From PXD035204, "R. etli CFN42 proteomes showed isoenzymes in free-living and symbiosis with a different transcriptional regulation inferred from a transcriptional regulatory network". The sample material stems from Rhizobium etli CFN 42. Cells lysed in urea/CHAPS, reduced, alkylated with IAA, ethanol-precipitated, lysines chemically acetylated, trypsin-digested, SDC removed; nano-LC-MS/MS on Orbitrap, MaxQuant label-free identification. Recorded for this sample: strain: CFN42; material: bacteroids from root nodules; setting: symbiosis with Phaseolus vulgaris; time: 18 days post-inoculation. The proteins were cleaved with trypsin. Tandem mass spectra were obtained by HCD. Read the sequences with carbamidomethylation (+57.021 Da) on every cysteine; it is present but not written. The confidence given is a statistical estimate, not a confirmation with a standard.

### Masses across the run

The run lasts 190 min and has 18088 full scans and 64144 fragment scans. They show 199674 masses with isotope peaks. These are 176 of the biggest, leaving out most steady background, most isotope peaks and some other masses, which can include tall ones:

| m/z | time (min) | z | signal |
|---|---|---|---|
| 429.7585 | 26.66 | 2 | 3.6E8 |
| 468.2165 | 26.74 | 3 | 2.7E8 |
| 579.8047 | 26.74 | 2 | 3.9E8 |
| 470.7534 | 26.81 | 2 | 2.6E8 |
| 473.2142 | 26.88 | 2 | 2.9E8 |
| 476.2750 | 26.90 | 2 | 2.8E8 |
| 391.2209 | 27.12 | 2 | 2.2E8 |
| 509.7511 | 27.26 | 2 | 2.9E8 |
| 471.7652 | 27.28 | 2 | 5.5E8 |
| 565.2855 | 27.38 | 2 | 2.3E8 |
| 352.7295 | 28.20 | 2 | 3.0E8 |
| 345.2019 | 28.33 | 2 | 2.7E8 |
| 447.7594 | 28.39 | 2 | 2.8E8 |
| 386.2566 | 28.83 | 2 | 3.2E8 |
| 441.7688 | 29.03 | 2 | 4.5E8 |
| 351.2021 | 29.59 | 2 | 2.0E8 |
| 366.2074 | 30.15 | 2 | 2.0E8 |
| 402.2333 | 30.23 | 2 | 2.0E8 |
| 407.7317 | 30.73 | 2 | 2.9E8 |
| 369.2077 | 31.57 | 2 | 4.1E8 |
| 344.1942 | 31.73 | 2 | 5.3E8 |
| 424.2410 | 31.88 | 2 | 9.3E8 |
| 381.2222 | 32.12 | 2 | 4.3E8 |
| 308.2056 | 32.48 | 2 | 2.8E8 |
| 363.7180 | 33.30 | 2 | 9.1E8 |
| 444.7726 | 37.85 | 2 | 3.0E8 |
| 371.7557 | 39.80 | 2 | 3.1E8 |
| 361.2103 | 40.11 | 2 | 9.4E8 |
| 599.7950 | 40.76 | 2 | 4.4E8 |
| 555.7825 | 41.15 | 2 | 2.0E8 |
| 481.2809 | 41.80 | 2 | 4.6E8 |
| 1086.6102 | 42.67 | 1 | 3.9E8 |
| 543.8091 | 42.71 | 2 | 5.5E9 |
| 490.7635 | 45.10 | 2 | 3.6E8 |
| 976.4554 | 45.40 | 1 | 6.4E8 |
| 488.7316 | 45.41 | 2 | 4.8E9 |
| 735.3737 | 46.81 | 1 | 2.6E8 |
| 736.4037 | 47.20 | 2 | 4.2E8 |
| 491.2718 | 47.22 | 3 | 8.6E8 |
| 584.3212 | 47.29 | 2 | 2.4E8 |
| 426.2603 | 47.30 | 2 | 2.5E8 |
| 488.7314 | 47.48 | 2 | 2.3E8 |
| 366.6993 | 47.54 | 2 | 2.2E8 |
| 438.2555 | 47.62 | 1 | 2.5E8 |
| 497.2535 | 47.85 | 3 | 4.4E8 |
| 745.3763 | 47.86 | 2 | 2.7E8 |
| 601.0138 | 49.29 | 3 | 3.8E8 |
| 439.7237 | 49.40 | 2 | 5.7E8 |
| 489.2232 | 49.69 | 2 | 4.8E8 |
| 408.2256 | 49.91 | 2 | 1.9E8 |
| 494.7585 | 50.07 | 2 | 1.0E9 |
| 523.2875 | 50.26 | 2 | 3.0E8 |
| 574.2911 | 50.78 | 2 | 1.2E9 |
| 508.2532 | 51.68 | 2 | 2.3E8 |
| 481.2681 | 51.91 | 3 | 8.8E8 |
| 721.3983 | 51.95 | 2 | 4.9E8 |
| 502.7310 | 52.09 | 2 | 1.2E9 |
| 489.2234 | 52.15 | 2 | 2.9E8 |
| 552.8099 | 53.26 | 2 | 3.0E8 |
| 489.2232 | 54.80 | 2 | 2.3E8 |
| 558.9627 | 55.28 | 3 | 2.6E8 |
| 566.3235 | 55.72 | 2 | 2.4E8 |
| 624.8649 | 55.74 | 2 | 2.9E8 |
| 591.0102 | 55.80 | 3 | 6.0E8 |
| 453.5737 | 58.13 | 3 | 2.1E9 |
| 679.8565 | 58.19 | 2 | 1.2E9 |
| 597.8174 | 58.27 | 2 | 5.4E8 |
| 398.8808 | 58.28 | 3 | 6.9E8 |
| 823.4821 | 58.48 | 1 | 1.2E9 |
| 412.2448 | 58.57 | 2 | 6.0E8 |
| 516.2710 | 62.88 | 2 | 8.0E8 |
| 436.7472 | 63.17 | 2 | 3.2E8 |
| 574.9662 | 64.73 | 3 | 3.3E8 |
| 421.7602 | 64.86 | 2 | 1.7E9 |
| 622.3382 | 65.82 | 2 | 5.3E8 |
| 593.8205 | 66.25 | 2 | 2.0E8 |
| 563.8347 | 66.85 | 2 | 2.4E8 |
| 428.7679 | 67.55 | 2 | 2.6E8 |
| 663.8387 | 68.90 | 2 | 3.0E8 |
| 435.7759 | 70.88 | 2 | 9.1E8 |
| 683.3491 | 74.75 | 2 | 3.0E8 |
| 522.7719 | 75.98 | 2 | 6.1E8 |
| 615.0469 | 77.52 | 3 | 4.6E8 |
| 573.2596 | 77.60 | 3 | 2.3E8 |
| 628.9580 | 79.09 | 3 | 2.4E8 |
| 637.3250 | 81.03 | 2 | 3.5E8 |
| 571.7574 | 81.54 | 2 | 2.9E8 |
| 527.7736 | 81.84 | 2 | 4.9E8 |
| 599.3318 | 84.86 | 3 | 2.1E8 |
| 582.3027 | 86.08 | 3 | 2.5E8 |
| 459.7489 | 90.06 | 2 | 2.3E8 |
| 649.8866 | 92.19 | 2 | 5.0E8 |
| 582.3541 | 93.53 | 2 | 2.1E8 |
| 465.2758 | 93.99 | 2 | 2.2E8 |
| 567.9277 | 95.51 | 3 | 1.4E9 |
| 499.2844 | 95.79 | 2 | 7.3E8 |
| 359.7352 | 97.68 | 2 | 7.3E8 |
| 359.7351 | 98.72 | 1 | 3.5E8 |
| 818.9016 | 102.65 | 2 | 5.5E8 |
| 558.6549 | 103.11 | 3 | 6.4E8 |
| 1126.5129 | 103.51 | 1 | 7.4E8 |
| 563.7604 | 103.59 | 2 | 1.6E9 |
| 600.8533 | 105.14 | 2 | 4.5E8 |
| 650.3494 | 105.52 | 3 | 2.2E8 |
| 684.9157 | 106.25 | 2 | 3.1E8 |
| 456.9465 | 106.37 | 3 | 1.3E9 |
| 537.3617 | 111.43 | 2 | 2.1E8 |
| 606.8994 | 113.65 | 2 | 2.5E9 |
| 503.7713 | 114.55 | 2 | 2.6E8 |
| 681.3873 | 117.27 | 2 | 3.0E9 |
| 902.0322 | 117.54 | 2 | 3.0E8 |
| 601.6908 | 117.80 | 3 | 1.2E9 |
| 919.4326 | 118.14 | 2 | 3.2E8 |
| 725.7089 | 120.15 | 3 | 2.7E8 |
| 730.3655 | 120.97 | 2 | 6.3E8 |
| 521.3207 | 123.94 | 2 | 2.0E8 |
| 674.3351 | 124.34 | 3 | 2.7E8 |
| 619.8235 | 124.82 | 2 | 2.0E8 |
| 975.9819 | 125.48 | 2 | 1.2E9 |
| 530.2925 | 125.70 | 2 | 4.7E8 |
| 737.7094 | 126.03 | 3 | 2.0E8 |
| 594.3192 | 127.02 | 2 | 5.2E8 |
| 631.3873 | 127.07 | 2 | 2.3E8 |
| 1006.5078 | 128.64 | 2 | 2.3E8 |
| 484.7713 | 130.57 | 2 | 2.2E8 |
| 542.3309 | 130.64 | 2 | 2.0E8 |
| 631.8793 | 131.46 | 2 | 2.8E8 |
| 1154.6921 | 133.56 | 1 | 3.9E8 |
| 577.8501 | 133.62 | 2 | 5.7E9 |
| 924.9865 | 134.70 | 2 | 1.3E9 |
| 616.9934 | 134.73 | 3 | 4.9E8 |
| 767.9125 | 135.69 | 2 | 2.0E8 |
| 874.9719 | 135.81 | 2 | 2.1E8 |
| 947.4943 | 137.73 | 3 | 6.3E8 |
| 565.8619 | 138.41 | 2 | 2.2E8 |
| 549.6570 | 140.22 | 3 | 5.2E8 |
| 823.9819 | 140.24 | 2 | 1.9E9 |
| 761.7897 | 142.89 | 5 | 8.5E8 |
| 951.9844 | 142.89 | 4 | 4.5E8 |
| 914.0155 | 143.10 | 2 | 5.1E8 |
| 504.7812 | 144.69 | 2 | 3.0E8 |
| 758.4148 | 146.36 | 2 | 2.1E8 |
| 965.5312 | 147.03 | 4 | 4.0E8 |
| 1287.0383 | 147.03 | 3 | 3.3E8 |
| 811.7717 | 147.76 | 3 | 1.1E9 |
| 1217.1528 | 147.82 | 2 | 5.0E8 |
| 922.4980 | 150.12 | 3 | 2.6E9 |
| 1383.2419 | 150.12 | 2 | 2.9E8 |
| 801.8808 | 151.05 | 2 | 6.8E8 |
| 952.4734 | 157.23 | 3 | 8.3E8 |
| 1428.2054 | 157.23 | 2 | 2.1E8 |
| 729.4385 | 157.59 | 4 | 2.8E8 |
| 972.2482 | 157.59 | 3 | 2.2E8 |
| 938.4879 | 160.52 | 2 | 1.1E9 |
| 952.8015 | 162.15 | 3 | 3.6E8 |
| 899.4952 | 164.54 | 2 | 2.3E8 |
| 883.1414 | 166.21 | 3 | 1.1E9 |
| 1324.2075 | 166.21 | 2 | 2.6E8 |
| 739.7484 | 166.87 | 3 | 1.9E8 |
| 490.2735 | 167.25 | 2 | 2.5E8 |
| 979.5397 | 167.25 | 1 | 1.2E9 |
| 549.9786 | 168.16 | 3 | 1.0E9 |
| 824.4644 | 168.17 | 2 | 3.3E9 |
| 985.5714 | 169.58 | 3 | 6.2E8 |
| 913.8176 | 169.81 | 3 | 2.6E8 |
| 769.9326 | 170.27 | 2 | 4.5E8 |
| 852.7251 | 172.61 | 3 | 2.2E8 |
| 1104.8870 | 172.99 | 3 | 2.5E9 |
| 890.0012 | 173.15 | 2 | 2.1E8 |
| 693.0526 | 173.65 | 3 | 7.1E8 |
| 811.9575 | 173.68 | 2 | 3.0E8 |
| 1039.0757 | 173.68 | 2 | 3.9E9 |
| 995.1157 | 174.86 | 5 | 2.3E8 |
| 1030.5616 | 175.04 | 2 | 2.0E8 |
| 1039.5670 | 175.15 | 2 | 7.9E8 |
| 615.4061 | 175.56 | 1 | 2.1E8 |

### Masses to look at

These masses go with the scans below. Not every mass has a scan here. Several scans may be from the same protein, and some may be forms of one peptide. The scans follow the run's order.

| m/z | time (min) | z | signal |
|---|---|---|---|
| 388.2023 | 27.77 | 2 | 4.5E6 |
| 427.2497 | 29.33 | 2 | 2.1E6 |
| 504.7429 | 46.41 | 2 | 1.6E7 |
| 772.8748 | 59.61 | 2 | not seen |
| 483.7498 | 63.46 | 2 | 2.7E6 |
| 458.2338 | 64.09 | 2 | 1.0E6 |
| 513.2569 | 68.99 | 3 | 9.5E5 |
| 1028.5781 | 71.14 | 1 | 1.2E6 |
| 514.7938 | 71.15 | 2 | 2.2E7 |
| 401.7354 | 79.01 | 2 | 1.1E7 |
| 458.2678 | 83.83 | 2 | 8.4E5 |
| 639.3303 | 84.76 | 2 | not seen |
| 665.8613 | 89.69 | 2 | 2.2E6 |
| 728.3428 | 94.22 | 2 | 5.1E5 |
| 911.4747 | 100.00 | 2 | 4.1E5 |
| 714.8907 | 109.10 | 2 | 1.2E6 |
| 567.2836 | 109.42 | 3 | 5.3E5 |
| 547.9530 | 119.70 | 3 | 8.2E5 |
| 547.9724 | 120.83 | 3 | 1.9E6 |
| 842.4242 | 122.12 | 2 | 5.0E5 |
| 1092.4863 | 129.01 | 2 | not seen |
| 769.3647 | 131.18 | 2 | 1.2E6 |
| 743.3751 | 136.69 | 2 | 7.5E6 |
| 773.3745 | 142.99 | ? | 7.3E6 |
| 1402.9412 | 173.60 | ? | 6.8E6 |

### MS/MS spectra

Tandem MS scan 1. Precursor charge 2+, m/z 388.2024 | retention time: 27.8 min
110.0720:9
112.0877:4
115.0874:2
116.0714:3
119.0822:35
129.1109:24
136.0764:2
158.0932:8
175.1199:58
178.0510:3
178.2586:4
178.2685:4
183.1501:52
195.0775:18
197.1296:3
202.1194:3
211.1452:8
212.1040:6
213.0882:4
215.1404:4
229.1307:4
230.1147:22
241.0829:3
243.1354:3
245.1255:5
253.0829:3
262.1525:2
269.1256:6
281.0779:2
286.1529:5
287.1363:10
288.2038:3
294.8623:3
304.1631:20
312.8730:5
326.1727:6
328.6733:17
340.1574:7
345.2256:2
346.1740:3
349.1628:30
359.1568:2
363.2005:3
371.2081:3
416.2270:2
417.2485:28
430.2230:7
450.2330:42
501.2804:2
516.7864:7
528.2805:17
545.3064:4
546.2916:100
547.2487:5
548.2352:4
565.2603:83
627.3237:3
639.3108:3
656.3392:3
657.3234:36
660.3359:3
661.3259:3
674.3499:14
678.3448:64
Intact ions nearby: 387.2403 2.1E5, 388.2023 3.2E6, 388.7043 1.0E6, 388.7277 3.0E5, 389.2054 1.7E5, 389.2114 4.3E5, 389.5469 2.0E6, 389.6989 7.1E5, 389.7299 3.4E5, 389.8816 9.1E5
Matched peaks: nothing assigned
Matches: unidentified

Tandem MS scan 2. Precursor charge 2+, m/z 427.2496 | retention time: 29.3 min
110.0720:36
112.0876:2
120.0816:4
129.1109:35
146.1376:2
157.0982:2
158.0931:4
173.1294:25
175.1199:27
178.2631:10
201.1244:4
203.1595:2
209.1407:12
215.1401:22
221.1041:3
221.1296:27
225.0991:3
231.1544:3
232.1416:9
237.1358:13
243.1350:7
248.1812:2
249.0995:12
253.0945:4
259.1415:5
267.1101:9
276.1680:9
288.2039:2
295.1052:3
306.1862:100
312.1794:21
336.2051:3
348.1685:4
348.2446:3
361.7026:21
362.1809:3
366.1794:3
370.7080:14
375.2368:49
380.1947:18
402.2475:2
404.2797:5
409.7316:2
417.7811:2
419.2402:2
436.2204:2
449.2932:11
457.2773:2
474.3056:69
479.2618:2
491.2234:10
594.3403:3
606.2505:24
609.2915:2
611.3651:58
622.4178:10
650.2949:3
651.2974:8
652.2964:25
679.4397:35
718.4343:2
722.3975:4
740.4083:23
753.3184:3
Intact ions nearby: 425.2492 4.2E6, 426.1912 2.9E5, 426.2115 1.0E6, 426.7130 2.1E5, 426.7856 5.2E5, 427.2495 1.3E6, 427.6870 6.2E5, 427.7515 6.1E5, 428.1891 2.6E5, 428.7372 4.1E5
Matched peaks: immonium H 110.0720, immonium R-NH3 112.0876, y1-NH3+ 158.0931, int VT-CO 173.1294, y1+ 175.1199, int VT 201.1244, int HV-CO 209.1407, a2+ 215.1401, int HV 237.1358, b2+ 243.1350, int EH-H2O 249.0995, y2-NH3+ 259.1415, int EH 267.1101, y2+ 276.1680, y5++ 306.1862, int HVV 336.2051, int EHV-H2O 348.1685, y6-H2O++ 361.7026, b3-H2O+ 362.1809, int EHV 366.1794, y6++ 370.7080, y3+ 375.2368, b3+ 380.1947, y4-NH3+ 457.2773, y4+ 474.3056, b4+ 479.2618, y5-NH3+ 594.3403, y5+ 611.3651, y6-H2O+ 722.3975, y6+ 740.4083
Matches: {"IEHVVTR": "99%"}
From: beta-mannosidase (manB2, Q2K7F2)

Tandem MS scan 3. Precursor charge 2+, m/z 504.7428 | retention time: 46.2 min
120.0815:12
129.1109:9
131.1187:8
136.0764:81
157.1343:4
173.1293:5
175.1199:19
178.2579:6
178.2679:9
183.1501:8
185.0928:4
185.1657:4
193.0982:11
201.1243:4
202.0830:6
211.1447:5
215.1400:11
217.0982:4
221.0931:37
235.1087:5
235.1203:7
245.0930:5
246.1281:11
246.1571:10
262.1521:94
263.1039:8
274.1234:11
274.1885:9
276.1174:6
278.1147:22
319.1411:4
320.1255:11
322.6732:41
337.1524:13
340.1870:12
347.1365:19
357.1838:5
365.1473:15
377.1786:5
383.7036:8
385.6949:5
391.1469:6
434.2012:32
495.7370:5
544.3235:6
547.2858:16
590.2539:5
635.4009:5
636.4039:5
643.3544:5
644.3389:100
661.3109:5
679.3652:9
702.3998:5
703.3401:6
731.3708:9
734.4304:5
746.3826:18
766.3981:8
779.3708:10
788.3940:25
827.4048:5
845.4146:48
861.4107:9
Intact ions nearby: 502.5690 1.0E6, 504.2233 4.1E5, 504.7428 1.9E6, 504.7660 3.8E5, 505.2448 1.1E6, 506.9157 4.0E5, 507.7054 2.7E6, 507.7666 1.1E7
Matched peaks: immonium F 120.0815, y1+ 175.1199, a2+ 235.1087, b2-H2O+ 245.0930, b2+ 263.1039, y2+ 274.1885, precursor-H2O++ 495.7370, y5+ 544.3235, y7+ 746.3826, y8+ 861.4107
Matches: {"FDSDGNVVR": "75%"}
From: histidine kinase (RHE_PE00175, Q2K0G6), if the peptide is right

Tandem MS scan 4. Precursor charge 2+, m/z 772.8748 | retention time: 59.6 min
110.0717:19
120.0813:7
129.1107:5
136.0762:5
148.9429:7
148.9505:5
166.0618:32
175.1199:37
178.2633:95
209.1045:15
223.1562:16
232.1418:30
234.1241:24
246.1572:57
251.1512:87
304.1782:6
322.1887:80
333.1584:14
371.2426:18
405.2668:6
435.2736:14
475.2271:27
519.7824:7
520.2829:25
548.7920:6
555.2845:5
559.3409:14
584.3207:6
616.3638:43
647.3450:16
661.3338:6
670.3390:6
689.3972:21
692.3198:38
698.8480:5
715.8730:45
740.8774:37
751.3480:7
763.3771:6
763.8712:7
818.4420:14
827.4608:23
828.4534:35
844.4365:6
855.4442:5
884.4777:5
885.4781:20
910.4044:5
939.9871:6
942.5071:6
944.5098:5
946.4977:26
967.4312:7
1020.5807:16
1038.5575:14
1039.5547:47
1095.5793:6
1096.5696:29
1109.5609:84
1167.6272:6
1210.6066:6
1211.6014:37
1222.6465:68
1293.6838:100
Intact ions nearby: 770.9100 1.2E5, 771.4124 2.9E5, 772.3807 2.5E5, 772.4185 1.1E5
Matched peaks: nothing assigned
Matches: not identified

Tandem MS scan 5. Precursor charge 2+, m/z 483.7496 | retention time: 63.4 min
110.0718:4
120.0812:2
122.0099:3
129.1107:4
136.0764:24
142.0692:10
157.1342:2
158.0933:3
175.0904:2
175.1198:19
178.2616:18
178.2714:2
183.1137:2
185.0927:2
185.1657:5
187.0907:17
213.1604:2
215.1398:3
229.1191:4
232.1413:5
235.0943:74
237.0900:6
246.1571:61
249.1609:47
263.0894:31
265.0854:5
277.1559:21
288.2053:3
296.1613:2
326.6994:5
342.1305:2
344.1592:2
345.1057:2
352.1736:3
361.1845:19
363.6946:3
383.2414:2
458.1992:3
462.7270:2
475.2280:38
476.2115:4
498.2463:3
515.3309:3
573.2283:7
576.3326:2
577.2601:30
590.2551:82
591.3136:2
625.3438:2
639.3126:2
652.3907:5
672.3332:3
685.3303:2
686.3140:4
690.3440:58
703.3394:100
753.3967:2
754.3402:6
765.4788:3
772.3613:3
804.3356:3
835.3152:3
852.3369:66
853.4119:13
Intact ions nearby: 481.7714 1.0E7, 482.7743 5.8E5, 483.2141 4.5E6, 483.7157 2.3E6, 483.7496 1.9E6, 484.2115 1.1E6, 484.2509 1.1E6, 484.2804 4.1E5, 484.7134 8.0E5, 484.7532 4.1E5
Matched peaks: immonium Y 136.0764, y1-NH3+ 158.0933, y1+ 175.1198, y2+ 232.1413, a2+ 249.1609, b2+ 277.1559, y3-NH3+ 344.1592, y3+ 361.1845, y4-H2O+ 458.1992, y4+ 476.2115, y5+ 577.2601, y6-H2O+ 672.3332, y6+ 690.3440, y7+ 853.4119
Matches: {"LYLTDEGR": "99%"}
From: Probable transcriptional regulator protein, MarR family (RHE_CH02389, Q2K7L7)

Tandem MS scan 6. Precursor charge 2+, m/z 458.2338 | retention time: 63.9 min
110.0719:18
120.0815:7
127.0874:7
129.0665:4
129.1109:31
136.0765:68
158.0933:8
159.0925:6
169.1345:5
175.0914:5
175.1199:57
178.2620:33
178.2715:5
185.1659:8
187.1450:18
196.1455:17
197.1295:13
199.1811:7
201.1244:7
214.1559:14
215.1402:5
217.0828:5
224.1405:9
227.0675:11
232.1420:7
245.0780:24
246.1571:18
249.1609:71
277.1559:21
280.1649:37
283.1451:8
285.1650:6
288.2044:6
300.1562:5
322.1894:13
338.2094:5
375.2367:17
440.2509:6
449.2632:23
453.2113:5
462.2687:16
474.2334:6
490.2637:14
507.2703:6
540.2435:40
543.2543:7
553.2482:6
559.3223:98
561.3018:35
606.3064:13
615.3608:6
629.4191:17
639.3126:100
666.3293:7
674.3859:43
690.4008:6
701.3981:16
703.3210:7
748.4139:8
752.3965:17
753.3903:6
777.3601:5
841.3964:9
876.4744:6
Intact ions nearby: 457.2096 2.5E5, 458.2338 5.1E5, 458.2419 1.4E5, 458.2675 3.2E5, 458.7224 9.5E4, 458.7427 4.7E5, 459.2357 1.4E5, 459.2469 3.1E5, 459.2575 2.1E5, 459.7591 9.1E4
Matched peaks: immonium Y 136.0765, y1-NH3+ 158.0933, y1+ 175.1199, a2+ 249.1609, b2+ 277.1559, y3+ 453.2113, y4+ 540.2435, y5+ 639.3126, y6+ 752.3965
Matches: {"YLVSYDR": "99%"}
From: beta-mannosidase (manB2, Q2K7F2)

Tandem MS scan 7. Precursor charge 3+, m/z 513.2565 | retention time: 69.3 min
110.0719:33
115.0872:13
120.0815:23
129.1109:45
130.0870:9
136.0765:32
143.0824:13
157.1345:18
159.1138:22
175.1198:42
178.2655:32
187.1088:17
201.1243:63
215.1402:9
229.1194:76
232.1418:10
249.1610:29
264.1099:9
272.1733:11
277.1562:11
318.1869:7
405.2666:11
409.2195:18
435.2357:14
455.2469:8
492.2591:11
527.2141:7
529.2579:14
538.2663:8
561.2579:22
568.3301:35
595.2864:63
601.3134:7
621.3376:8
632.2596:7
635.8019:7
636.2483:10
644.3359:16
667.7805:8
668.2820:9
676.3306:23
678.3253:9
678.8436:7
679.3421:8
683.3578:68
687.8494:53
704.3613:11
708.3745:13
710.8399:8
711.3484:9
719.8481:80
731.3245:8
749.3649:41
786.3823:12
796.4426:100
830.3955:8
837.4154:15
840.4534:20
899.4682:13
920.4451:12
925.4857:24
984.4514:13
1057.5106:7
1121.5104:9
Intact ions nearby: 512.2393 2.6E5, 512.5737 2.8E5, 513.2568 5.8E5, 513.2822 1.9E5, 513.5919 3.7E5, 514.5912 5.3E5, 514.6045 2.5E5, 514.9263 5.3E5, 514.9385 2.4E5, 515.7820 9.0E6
Matched peaks: nothing assigned
Matches: no reliable match

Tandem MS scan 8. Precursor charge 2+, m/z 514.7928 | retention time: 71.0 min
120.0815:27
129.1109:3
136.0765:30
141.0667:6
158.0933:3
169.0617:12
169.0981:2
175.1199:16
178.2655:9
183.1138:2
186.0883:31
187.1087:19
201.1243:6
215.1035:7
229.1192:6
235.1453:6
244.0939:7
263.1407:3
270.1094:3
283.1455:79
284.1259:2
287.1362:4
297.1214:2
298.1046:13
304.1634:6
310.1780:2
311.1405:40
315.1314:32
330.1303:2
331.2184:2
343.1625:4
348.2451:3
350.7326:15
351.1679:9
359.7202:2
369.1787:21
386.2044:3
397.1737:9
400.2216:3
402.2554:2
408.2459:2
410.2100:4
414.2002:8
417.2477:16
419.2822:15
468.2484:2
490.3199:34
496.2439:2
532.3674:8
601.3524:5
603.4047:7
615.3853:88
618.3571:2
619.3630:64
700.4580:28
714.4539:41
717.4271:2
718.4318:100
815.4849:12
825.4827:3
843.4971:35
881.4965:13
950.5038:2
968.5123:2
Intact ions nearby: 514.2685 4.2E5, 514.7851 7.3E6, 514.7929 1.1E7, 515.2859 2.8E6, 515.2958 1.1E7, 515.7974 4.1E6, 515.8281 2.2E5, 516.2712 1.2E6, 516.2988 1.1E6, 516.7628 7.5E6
Matched peaks: a2+ 158.0933, b2-NH3+ 169.0617, y1+ 175.1199, b2+ 186.0883, a3+ 287.1362, b3-H2O+ 297.1214, b3-NH3+ 298.1046, y2+ 304.1634, b3+ 315.1314, int NEV 343.1625, a4+ 386.2044, b4-NH3+ 397.1737, y3-NH3+ 400.2216, b4+ 414.2002, y3+ 417.2477, b5-NH3+ 496.2439, y5+ 615.3853, y6+ 714.4539, y7-H2O+ 825.4827, y7+ 843.4971
Matches: {"ANEVVVLER": "99%"}
From: Dipeptide ABC transporter, substrate-binding protein (dppAch3, Q2K350)

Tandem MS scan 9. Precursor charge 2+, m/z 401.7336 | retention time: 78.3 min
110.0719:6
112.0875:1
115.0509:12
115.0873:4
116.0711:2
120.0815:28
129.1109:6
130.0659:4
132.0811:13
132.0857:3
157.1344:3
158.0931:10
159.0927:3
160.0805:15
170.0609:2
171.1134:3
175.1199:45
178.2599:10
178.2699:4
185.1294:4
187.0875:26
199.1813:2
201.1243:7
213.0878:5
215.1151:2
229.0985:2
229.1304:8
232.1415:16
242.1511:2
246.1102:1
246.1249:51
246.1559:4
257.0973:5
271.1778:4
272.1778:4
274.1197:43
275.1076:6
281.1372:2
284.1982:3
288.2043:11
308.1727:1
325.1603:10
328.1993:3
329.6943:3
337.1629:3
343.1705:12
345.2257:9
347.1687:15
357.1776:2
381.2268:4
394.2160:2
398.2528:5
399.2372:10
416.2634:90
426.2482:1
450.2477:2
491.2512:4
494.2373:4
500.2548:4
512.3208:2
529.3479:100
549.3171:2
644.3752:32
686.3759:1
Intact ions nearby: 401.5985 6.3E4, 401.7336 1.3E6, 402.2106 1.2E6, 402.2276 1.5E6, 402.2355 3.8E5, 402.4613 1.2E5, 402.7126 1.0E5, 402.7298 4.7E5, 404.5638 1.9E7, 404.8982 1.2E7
Matched peaks: immonium R-NH3 112.0875, int IA-CO 157.1344, y1-NH3+ 158.0931, immonium W 159.0927, int AV 171.1134, y1+ 175.1199, int IA 185.1294, y2-NH3+ 229.1304, int AVA 242.1511, a2+ 246.1249, y2+ 246.1559, b2+ 274.1197, int IAV 284.1982, y3-NH3+ 328.1993, y3+ 345.2257, y4-H2O+ 398.2528, y4-NH3+ 399.2372, y4+ 416.2634, y5-NH3+ 512.3208, y5+ 529.3479
Matches: {"SWIAVAR": "90%"}
From: Probable transcriptional regulator protein, MarR family (RHE_CH02389, Q2K7L7)

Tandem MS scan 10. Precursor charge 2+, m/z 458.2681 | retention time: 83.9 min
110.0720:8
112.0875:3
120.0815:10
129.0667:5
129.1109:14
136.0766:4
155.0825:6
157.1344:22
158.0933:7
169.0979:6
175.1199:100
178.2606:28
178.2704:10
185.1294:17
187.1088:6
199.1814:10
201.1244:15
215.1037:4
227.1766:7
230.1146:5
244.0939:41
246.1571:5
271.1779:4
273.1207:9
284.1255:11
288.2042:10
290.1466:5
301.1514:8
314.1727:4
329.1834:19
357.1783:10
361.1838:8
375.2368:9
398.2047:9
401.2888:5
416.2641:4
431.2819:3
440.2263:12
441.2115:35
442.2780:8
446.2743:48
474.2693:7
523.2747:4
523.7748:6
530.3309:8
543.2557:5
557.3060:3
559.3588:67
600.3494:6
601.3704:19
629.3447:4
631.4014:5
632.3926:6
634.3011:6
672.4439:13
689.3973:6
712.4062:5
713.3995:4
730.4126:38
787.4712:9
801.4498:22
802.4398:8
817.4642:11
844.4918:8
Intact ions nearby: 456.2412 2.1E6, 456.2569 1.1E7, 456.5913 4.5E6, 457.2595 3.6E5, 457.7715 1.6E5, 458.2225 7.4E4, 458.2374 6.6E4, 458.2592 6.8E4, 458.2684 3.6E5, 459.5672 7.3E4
Matched peaks: immonium R-NH3 112.0875, b2+ 129.0667, int IA-CO 157.1344, y1-NH3+ 158.0933, y1+ 175.1199, int IA 185.1294, int II-CO 199.1814, int SI 201.1244, int II 227.1766, b3+ 244.0939, y2-NH3+ 271.1779, y2+ 288.2042, a4+ 329.1834, b4+ 357.1783, y3+ 375.2368, y4+ 446.2743, y5+ 559.3588, y6+ 672.4439, y7+ 787.4712, y8+ 844.4918
Matches: {"AGDIIASIR": "99%"}
From: histidine kinase (RHE_PE00175, Q2K0G6)

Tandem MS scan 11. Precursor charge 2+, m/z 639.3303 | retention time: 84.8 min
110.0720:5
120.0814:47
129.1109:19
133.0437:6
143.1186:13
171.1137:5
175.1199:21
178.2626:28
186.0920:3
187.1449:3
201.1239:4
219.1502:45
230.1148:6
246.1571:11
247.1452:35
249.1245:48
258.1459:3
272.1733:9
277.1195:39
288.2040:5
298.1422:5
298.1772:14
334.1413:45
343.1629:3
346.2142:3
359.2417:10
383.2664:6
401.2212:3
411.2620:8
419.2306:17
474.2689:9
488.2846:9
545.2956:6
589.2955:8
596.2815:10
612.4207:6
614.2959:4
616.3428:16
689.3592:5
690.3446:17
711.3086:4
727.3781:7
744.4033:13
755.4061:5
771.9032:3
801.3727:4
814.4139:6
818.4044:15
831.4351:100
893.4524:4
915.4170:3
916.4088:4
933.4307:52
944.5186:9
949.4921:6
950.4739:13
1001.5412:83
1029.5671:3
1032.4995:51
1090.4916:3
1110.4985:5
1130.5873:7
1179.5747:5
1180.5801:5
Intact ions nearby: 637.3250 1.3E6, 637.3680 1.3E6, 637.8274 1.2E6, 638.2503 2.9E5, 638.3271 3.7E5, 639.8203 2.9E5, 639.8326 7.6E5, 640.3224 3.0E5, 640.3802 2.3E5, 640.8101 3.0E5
Matched peaks: immonium F 120.0814, int GI-CO 143.1186, int GI 171.1137, y1+ 175.1199, int IS 201.1239, y2+ 246.1571, a2+ 249.1245, int GIS 258.1459, b2+ 277.1195, b3+ 334.1413, y3+ 359.2417, y4+ 488.2846, y5+ 616.3428, y6-NH3+ 727.3781, y6+ 744.4033, y7-NH3+ 814.4139, y7+ 831.4351, y8+ 944.5186, y9+ 1001.5412, b9+ 1032.4995, y10+ 1130.5873
Matches: {"FEGISQQELAR": "99%"}
From: Probable transcriptional regulator protein, MarR family (RHE_CH02389, Q2K7L7)
Probably mixed in: VFVDQTDGELR (2+), giving b2+ 247.1452, y2+ 288.2040, b3+ 346.2142, y4+ 474.2689, y5+ 589.2955, b6+ 690.3446, y7+ 818.4044, y8+ 933.4307, y10+ 1179.5747

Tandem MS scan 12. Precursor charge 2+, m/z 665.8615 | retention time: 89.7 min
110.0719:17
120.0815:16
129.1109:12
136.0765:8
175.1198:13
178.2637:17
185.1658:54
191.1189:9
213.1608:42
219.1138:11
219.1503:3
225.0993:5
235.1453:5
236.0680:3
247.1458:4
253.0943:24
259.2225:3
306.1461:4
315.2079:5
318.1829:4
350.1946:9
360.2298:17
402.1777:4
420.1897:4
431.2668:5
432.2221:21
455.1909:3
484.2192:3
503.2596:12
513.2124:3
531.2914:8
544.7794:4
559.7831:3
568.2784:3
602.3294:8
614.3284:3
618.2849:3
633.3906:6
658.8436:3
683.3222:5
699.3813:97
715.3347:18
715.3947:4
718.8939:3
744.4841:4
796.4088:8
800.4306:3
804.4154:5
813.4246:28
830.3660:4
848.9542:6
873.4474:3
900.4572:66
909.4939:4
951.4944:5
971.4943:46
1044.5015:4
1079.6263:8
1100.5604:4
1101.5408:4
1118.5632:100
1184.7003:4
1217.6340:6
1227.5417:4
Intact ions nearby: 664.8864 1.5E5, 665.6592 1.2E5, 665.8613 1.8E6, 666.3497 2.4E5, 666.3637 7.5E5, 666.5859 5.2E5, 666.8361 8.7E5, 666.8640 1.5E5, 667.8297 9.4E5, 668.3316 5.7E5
Matched peaks: immonium F 120.0815, y1+ 175.1198, a2+ 185.1658, int FA-CO 191.1189, b2+ 213.1608, int FA 219.1138, int VF-CO 219.1503, int VF 247.1458, int FAS 306.1461, int VFA 318.1829, y7++ 350.1946, b3+ 360.2298, int FASN 420.1897, b4+ 431.2668, y4+ 432.2221, y5+ 531.2914, y11++ 559.7831, y6+ 602.3294, b6-H2O+ 614.3284, y7+ 699.3813, b8+ 800.4306, y8+ 813.4246, y9+ 900.4572, y10+ 971.4943, y11-H2O+ 1100.5604, y11-NH3+ 1101.5408, y11+ 1118.5632, y12+ 1217.6340
Matches: {"IVFASNPAVGAER": "99%"}
From: beta-mannosidase (manB2, Q2K7F2)

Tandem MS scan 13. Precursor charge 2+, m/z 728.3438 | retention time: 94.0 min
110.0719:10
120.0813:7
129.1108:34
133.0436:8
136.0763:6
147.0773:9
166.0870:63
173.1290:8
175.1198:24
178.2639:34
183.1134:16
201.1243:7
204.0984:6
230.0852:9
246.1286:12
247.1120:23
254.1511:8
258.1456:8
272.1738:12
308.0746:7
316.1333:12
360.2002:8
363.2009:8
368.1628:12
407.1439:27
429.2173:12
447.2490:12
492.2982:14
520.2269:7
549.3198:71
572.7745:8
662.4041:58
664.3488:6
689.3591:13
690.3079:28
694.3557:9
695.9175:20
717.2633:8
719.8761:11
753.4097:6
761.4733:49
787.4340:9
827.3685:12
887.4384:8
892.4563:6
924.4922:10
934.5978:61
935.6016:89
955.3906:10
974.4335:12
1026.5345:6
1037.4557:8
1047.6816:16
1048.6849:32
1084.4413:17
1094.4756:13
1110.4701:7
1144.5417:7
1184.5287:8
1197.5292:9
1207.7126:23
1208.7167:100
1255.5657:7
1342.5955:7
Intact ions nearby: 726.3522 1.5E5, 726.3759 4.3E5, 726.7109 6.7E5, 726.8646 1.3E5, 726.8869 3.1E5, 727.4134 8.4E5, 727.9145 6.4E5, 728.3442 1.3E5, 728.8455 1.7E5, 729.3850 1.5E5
Matched peaks: immonium H 110.0719, immonium F 120.0813, immonium Y 136.0763, y1+ 175.1198, y3+ 363.2009, b3+ 368.1628, y10++ 572.7745, y6+ 690.3079, y7+ 827.3685, y8+ 974.4335, y10+ 1144.5417
Matches: {"FYGIFHPDDTSR at M+1": "90%"}
From: histidine kinase (RHE_PE00175, Q2K0G6)

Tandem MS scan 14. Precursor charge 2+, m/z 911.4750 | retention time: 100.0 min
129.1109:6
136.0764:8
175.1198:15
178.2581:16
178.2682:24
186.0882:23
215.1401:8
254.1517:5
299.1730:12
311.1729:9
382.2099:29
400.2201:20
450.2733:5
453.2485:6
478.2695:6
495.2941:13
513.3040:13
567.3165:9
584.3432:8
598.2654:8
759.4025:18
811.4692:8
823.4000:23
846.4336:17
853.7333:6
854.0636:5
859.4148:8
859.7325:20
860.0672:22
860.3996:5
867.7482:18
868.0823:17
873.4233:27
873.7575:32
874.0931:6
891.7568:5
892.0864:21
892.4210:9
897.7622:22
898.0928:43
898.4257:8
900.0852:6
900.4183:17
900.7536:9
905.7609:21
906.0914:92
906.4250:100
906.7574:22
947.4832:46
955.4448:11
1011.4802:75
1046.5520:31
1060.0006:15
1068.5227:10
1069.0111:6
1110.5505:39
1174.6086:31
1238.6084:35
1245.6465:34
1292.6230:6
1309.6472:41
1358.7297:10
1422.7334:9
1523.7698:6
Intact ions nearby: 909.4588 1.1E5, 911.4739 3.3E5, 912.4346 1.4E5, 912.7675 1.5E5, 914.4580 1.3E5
Matched peaks: y1+ 175.1198, b2+ 186.0882, b3+ 299.1730, b4-H2O+ 382.2099, b4+ 400.2201, b5-H2O+ 495.2941, b5+ 513.3040, b6-NH3+ 567.3165, b6+ 584.3432, y7-CH4SO+ 759.4025, b8+ 811.4692, y7+ 823.4000, y8-CH4SO+ 846.4336, y8-H2O+ 892.4210, y9-CH4SO+ 947.4832, y9+ 1011.4802, y10-CH4SO+ 1046.5520, y10+ 1110.5505, y11-CH4SO+ 1174.6086, y11+ 1238.6084, y12-CH4SO+ 1245.6465, y12-NH3+ 1292.6230, y12+ 1309.6472, y13-CH4SO+ 1358.7297, y13+ 1422.7334, y14+ 1523.7698
Matches: {"ANITLAQVTSPTTM[Oxidation]TTR": "99%"}
From: Diaminopimelate epimerase (dapF, Q2K386)

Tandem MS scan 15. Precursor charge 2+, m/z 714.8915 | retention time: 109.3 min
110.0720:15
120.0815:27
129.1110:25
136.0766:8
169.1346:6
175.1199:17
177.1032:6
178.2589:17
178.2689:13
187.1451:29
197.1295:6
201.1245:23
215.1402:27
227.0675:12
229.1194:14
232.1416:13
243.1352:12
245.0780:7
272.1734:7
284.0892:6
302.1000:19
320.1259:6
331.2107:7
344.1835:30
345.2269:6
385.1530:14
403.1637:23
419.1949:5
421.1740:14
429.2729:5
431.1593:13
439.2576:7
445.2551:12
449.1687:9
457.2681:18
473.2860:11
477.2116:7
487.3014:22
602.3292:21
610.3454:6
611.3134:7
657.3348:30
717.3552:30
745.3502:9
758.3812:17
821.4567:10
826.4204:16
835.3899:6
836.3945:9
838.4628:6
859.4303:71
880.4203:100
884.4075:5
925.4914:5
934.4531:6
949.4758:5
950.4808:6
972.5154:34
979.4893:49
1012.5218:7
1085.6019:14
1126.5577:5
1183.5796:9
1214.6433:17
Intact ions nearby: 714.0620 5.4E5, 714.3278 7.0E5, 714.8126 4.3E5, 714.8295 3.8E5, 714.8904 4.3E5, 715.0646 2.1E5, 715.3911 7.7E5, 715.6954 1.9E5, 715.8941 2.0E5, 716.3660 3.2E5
Matched peaks: y1+ 175.1199, a2+ 187.1451, b2-H2O+ 197.1295, b2+ 215.1402, b3+ 344.1835, a4+ 429.2729, b4-H2O+ 439.2576, y5+ 445.2551, b4+ 457.2681, y7+ 657.3348, y8+ 758.3812, y9+ 859.4303, y10+ 972.5154, y11+ 1085.6019, y12+ 1214.6433
Matches: {"TIELITTPDAAGAR": "99%"}
From: beta-mannosidase (manB2, Q2K7F2)

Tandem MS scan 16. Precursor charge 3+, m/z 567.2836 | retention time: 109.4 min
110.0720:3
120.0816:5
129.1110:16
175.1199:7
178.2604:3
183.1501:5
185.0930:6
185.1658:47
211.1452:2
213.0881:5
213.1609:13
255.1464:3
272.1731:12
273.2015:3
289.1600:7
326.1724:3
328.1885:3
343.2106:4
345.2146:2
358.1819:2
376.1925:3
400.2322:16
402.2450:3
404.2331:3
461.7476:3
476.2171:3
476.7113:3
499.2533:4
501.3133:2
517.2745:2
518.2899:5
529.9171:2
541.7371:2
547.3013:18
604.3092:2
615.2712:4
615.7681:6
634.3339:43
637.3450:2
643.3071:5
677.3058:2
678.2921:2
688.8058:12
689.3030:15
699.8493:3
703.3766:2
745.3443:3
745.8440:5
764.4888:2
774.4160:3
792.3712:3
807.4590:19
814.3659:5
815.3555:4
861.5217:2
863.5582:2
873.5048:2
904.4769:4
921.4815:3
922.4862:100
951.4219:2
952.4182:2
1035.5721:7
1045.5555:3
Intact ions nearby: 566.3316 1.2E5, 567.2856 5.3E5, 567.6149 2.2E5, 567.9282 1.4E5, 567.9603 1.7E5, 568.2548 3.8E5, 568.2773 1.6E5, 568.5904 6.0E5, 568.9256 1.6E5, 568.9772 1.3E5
Matched peaks: immonium H 110.0720, immonium F 120.0816, y1+ 175.1199, y12+++ 499.2533, y10++ 643.3071, y5-H2O+ 677.3058, y5-NH3+ 678.2921, y11++ 699.8493, y6+ 792.3712
Matches: {"FGPLLENHPM[Oxidation]FPER": "85%", "FGPLLENHPM[Oxidation]FEPR": "5%"}
These differ by one swap of neighbours.
From: Diaminopimelate epimerase (dapF, Q2K386)
Probably mixed in: DPIFFMHHCNIDR (3+), giving b2+ 213.0881, b3+ 326.1724, y4+ 517.2745, y6+ 814.3659, y7+ 951.4219

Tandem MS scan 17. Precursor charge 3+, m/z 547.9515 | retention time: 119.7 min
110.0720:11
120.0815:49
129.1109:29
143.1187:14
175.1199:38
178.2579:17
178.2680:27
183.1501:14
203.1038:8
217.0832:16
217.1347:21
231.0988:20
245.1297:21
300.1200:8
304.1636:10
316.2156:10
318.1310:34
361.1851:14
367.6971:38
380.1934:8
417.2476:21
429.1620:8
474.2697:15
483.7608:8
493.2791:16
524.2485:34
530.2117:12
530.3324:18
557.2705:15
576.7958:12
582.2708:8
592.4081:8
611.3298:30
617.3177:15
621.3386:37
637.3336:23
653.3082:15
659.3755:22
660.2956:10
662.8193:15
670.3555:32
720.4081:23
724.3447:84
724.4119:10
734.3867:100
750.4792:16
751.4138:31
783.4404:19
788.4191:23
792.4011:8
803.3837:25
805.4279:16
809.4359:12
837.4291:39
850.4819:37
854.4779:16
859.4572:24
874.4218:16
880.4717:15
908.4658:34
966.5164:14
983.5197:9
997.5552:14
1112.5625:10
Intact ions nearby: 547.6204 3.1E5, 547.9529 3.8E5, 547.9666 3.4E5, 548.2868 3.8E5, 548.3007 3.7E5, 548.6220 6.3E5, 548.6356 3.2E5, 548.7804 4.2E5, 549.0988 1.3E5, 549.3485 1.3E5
Matched peaks: immonium F 120.0815, y1+ 175.1199, y2+ 304.1636, y6++ 367.6971, y4+ 524.2485, b4+ 582.2708, y5+ 637.3336, b5+ 653.3082, b6+ 724.3447, y6+ 734.3867, y7+ 805.4279, a7+ 809.4359, b7+ 837.4291, a8+ 880.4717, b8+ 908.4658
Matches: {"RFYDAALAPLGYER": "99%"}
From: Probable lactoylglutathione lyase protein (RHE_CH01266, Q2KAR5)

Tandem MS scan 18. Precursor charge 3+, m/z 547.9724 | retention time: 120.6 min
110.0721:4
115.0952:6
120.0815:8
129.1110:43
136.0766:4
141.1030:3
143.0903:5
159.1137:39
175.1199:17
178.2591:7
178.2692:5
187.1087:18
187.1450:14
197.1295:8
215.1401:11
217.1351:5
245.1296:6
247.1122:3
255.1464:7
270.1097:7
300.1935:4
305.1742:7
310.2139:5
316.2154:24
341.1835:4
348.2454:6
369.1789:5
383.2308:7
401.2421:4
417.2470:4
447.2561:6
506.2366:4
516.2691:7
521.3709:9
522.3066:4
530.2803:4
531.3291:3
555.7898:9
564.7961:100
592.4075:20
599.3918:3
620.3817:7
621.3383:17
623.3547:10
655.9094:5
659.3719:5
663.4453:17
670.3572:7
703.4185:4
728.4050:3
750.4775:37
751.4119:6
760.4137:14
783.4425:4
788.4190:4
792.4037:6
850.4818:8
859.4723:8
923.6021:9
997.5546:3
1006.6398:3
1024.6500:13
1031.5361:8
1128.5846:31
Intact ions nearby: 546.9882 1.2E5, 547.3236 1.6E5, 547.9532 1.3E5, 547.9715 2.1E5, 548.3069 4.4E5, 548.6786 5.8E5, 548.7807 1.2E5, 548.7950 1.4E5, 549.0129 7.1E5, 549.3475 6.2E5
Matched peaks: immonium H 110.0721, immonium Y 136.0766, a2+ 159.1137, y1+ 175.1199, b2+ 187.1087, int IT-CO 187.1450, int IT-H2O 197.1295, int IT 215.1401, int PGD 270.1097, b3+ 300.1935, int PGDV 369.1789, b4-H2O+ 383.2308, b4+ 401.2421, int PGDVH 506.2366, y9++ 516.2691, y4+ 522.3066, y10-H2O++ 555.7898, y10++ 564.7961, y11++ 621.3383, y5+ 623.3547, y13++ 728.4050, y6+ 760.4137, y9+ 1031.5361, y10+ 1128.5846
Matches: {"SVITLPGDVHTALYR": "99%"}
From: beta-mannosidase (manB2, Q2K7F2)

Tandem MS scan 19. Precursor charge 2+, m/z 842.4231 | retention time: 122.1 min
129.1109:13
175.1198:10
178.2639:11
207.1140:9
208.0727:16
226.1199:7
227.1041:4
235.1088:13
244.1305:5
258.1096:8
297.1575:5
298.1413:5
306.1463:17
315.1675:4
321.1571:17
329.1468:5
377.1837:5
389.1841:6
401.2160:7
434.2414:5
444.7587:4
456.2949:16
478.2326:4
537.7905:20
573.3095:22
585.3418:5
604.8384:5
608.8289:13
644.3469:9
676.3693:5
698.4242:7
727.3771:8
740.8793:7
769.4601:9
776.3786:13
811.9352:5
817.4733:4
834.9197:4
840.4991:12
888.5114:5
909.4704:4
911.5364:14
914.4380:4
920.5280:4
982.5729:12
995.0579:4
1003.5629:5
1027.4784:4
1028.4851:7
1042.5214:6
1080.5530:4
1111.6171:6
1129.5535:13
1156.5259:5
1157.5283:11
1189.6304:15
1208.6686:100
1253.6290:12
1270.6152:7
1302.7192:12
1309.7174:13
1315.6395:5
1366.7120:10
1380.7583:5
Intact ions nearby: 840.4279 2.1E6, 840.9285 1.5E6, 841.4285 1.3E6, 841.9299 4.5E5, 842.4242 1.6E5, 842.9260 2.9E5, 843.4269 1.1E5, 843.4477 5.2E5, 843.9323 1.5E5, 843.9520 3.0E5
Matched peaks: y1+ 175.1198, y3+ 401.2160, y6+ 776.3786, y8+ 1027.4784, y9+ 1156.5259
Matches: {"FGPLLENHPMFPER": "90%"}
From: Diaminopimelate epimerase (dapF, Q2K386)

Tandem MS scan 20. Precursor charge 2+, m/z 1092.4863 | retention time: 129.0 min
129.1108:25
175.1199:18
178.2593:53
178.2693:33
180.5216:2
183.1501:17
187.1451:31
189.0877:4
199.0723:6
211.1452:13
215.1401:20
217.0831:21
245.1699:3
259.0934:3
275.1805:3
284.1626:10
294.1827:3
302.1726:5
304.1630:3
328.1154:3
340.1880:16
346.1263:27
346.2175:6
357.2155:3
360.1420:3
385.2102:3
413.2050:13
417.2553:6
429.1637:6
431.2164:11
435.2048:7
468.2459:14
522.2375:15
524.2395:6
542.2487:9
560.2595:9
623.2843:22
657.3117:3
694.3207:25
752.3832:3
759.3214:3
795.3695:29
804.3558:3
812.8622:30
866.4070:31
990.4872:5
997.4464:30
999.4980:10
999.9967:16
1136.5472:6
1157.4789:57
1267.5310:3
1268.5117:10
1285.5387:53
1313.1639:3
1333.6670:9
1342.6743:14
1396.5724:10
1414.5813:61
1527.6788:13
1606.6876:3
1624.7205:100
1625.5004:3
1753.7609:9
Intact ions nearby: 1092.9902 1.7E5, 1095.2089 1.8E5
Matched peaks: y1+ 175.1199, int PI-CO 183.1501, a2+ 187.1451, int TS 189.0877, int SE-H2O 199.0723, int PI 211.1452, b2+ 215.1401, int SE 217.0831, int EE 259.0934, b3-H2O+ 284.1626, b3+ 302.1726, y2+ 304.1630, int SEE-H2O 328.1154, int EPI 340.1880, int SEE 346.1263, b4-H2O+ 413.2050, b4+ 431.2164, y3+ 435.2048, int PIEQ 468.2459, y4+ 522.2375, b5-H2O+ 542.2487, b5+ 560.2595, y5+ 623.2843, b6+ 657.3117, y6+ 694.3207, b7-H2O+ 752.3832, int PIEQCM 759.3214, y7+ 795.3695, y14-NH3++ 804.3558, y14++ 812.8622, y8+ 866.4070, y9+ 997.4464, y10+ 1157.4789, y11-H2O+ 1267.5310, y11-NH3+ 1268.5117, y11+ 1285.5387, y12-H2O+ 1396.5724, y12+ 1414.5813, y13+ 1527.6788, y14+ 1624.7205, y15+ 1753.7609
Matches: {"TLSEEPIEQCMATATSMER": "99%"}
From: Probable transcriptional regulator protein, MarR family (RHE_CH02389, Q2K7L7)

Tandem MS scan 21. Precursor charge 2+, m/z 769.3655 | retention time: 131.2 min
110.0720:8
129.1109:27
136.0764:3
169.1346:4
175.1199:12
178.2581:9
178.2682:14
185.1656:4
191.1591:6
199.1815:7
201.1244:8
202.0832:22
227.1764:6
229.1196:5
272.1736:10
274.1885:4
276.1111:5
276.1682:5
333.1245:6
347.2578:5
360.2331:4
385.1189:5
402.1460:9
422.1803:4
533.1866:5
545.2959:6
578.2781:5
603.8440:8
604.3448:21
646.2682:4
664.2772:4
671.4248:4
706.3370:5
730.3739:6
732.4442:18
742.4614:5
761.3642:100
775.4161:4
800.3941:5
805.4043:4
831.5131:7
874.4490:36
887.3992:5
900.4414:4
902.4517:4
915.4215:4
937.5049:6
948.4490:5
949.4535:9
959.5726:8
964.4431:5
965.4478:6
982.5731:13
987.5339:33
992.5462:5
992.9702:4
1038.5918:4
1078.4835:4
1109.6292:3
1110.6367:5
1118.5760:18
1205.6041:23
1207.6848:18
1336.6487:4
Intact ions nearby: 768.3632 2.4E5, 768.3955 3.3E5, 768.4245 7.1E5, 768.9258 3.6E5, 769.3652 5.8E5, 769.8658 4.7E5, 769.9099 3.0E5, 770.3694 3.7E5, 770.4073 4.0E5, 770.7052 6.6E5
Matched peaks: y1+ 175.1199, int LL-CO 199.1815, b2+ 202.0832, int LL 227.1764, y2+ 276.1682, b3+ 333.1245, b4-H2O+ 402.1460, b5-H2O+ 533.1866, b6-H2O+ 646.2682, b6+ 664.2772, y6+ 761.3642, y7+ 874.4490, y8+ 987.5339, y9+ 1118.5760, y10+ 1205.6041, y11+ 1336.6487
Matches: {"SNMSMLLPQMETR": "99%"}
From: Probable transcriptional regulator protein, MarR family (RHE_CH02389, Q2K7L7)

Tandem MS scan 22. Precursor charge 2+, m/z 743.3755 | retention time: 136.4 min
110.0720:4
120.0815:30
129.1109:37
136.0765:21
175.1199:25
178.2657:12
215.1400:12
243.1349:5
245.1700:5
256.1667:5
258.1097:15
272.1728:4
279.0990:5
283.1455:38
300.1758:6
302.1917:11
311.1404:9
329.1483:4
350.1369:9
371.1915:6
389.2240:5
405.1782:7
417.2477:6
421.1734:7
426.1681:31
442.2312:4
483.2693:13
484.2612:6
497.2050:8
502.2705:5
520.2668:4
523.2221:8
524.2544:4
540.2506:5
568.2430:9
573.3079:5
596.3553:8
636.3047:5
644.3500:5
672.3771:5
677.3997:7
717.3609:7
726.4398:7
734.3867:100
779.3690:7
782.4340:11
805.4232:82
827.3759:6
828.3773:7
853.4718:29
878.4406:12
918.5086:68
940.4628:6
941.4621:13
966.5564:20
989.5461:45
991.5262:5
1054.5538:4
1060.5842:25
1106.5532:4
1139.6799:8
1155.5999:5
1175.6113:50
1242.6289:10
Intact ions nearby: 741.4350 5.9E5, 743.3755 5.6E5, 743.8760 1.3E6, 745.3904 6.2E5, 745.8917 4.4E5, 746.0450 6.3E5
Compared with scan 17, the neutral mass is about 156.10 Da lighter. The peaks in common include that scan's y1+, y4+, y6+ and y7+. Shifted by that mass: that scan's b4+ to 426.1681 (b3+ here), b5+ to 497.2050 (b4+ here), b6+ to 568.2430 (b5+ here).
Matched peaks: immonium F 120.0815, immonium Y 136.0765, y1+ 175.1199, int AAL 256.1667, int DAA 258.1097, int YD 279.0990, a2+ 283.1455, b2+ 311.1404, int YDA 350.1369, int DAAL 371.1915, int YDAA 421.1734, b3+ 426.1681, b4+ 497.2050, y4+ 524.2544, a5+ 540.2506, b5+ 568.2430, y6-NH3+ 717.3609, y6+ 734.3867, y7+ 805.4232, y8+ 918.5086, y9+ 989.5461, y10+ 1060.5842, y11+ 1175.6113
Matches: {"FYDAALAPLGYER": "99%"}
From: Probable lactoylglutathione lyase protein (RHE_CH01266, Q2KAR5)

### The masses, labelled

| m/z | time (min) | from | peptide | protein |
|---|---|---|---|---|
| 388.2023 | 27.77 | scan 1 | no label | - |
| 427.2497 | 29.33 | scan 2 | IEHVVTR | manB2 |
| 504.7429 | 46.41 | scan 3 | FDSDGNVVR (uncertain) | histidine kinase (Q2K0G6), if the peptide is right |
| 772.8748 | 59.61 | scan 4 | no label | - |
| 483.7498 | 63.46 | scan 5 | LYLTDEGR | Probable transcriptional regulator protein, MarR family (Q2K7L7) |
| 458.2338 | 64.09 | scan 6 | YLVSYDR | manB2 |
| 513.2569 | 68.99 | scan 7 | no label | - |
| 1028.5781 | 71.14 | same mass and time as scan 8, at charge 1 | ANEVVVLER | dppAch3 |
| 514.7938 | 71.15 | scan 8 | ANEVVVLER | dppAch3 |
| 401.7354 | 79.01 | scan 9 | SWIAVAR | Probable transcriptional regulator protein, MarR family (Q2K7L7) |
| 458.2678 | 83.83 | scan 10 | AGDIIASIR | histidine kinase (Q2K0G6) |
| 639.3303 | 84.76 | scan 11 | FEGISQQELAR | Probable transcriptional regulator protein, MarR family (Q2K7L7) |
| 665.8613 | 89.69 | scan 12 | IVFASNPAVGAER | manB2 |
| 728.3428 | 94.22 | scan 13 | FYGIFHPDDTSR at M+1 | histidine kinase (Q2K0G6) |
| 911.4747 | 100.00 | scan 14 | ANITLAQVTSPTTM[Oxidation]TTR | dapF |
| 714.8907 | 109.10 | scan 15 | TIELITTPDAAGAR | manB2 |
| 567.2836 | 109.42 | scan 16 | FGPLLENHPM[Oxidation]FPER | dapF |
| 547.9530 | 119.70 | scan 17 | RFYDAALAPLGYER | Probable lactoylglutathione lyase protein (Q2KAR5) |
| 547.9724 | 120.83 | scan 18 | SVITLPGDVHTALYR | manB2 |
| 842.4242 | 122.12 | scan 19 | FGPLLENHPMFPER | dapF |
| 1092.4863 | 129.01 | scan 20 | TLSEEPIEQCMATATSMER | Probable transcriptional regulator protein, MarR family (Q2K7L7) |
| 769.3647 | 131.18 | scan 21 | SNMSMLLPQMETR | Probable transcriptional regulator protein, MarR family (Q2K7L7) |
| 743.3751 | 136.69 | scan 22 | FYDAALAPLGYER | Probable lactoylglutathione lyase protein (Q2KAR5) |
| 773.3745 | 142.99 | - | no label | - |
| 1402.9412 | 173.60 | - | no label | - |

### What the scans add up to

- Scans 2, 6, 12, 15 and 18: 5 peptides of beta-mannosidase (manB2, Q2K7F2). These scans cover residues 27-41, 127-139, 196-202, 292-305 and 440-446 of its 819 residues.
- Scans 5, 9, 11, 20 and 21: 5 peptides of Probable transcriptional regulator protein, MarR family (RHE_CH02389, Q2K7L7). These scans cover residues 16-22, 54-64, 71-83, 100-107 and 124-142 of its 155 residues.
- Scans 10 and 13: 2 peptides of histidine kinase (RHE_PE00175, Q2K0G6). These scans cover residues 116-127 and 526-534 of its 702 residues. Scan 3 may belong here too.
- Scans 14, 16 and 19: 2 peptides of Diaminopimelate epimerase (dapF, Q2K386). These scans cover residues 182-212 of its 301 residues.
- Scans 17 and 22: 2 peptides of Probable lactoylglutathione lyase protein (RHE_CH01266, Q2KAR5). These scans cover residues 17-30 of its 126 residues.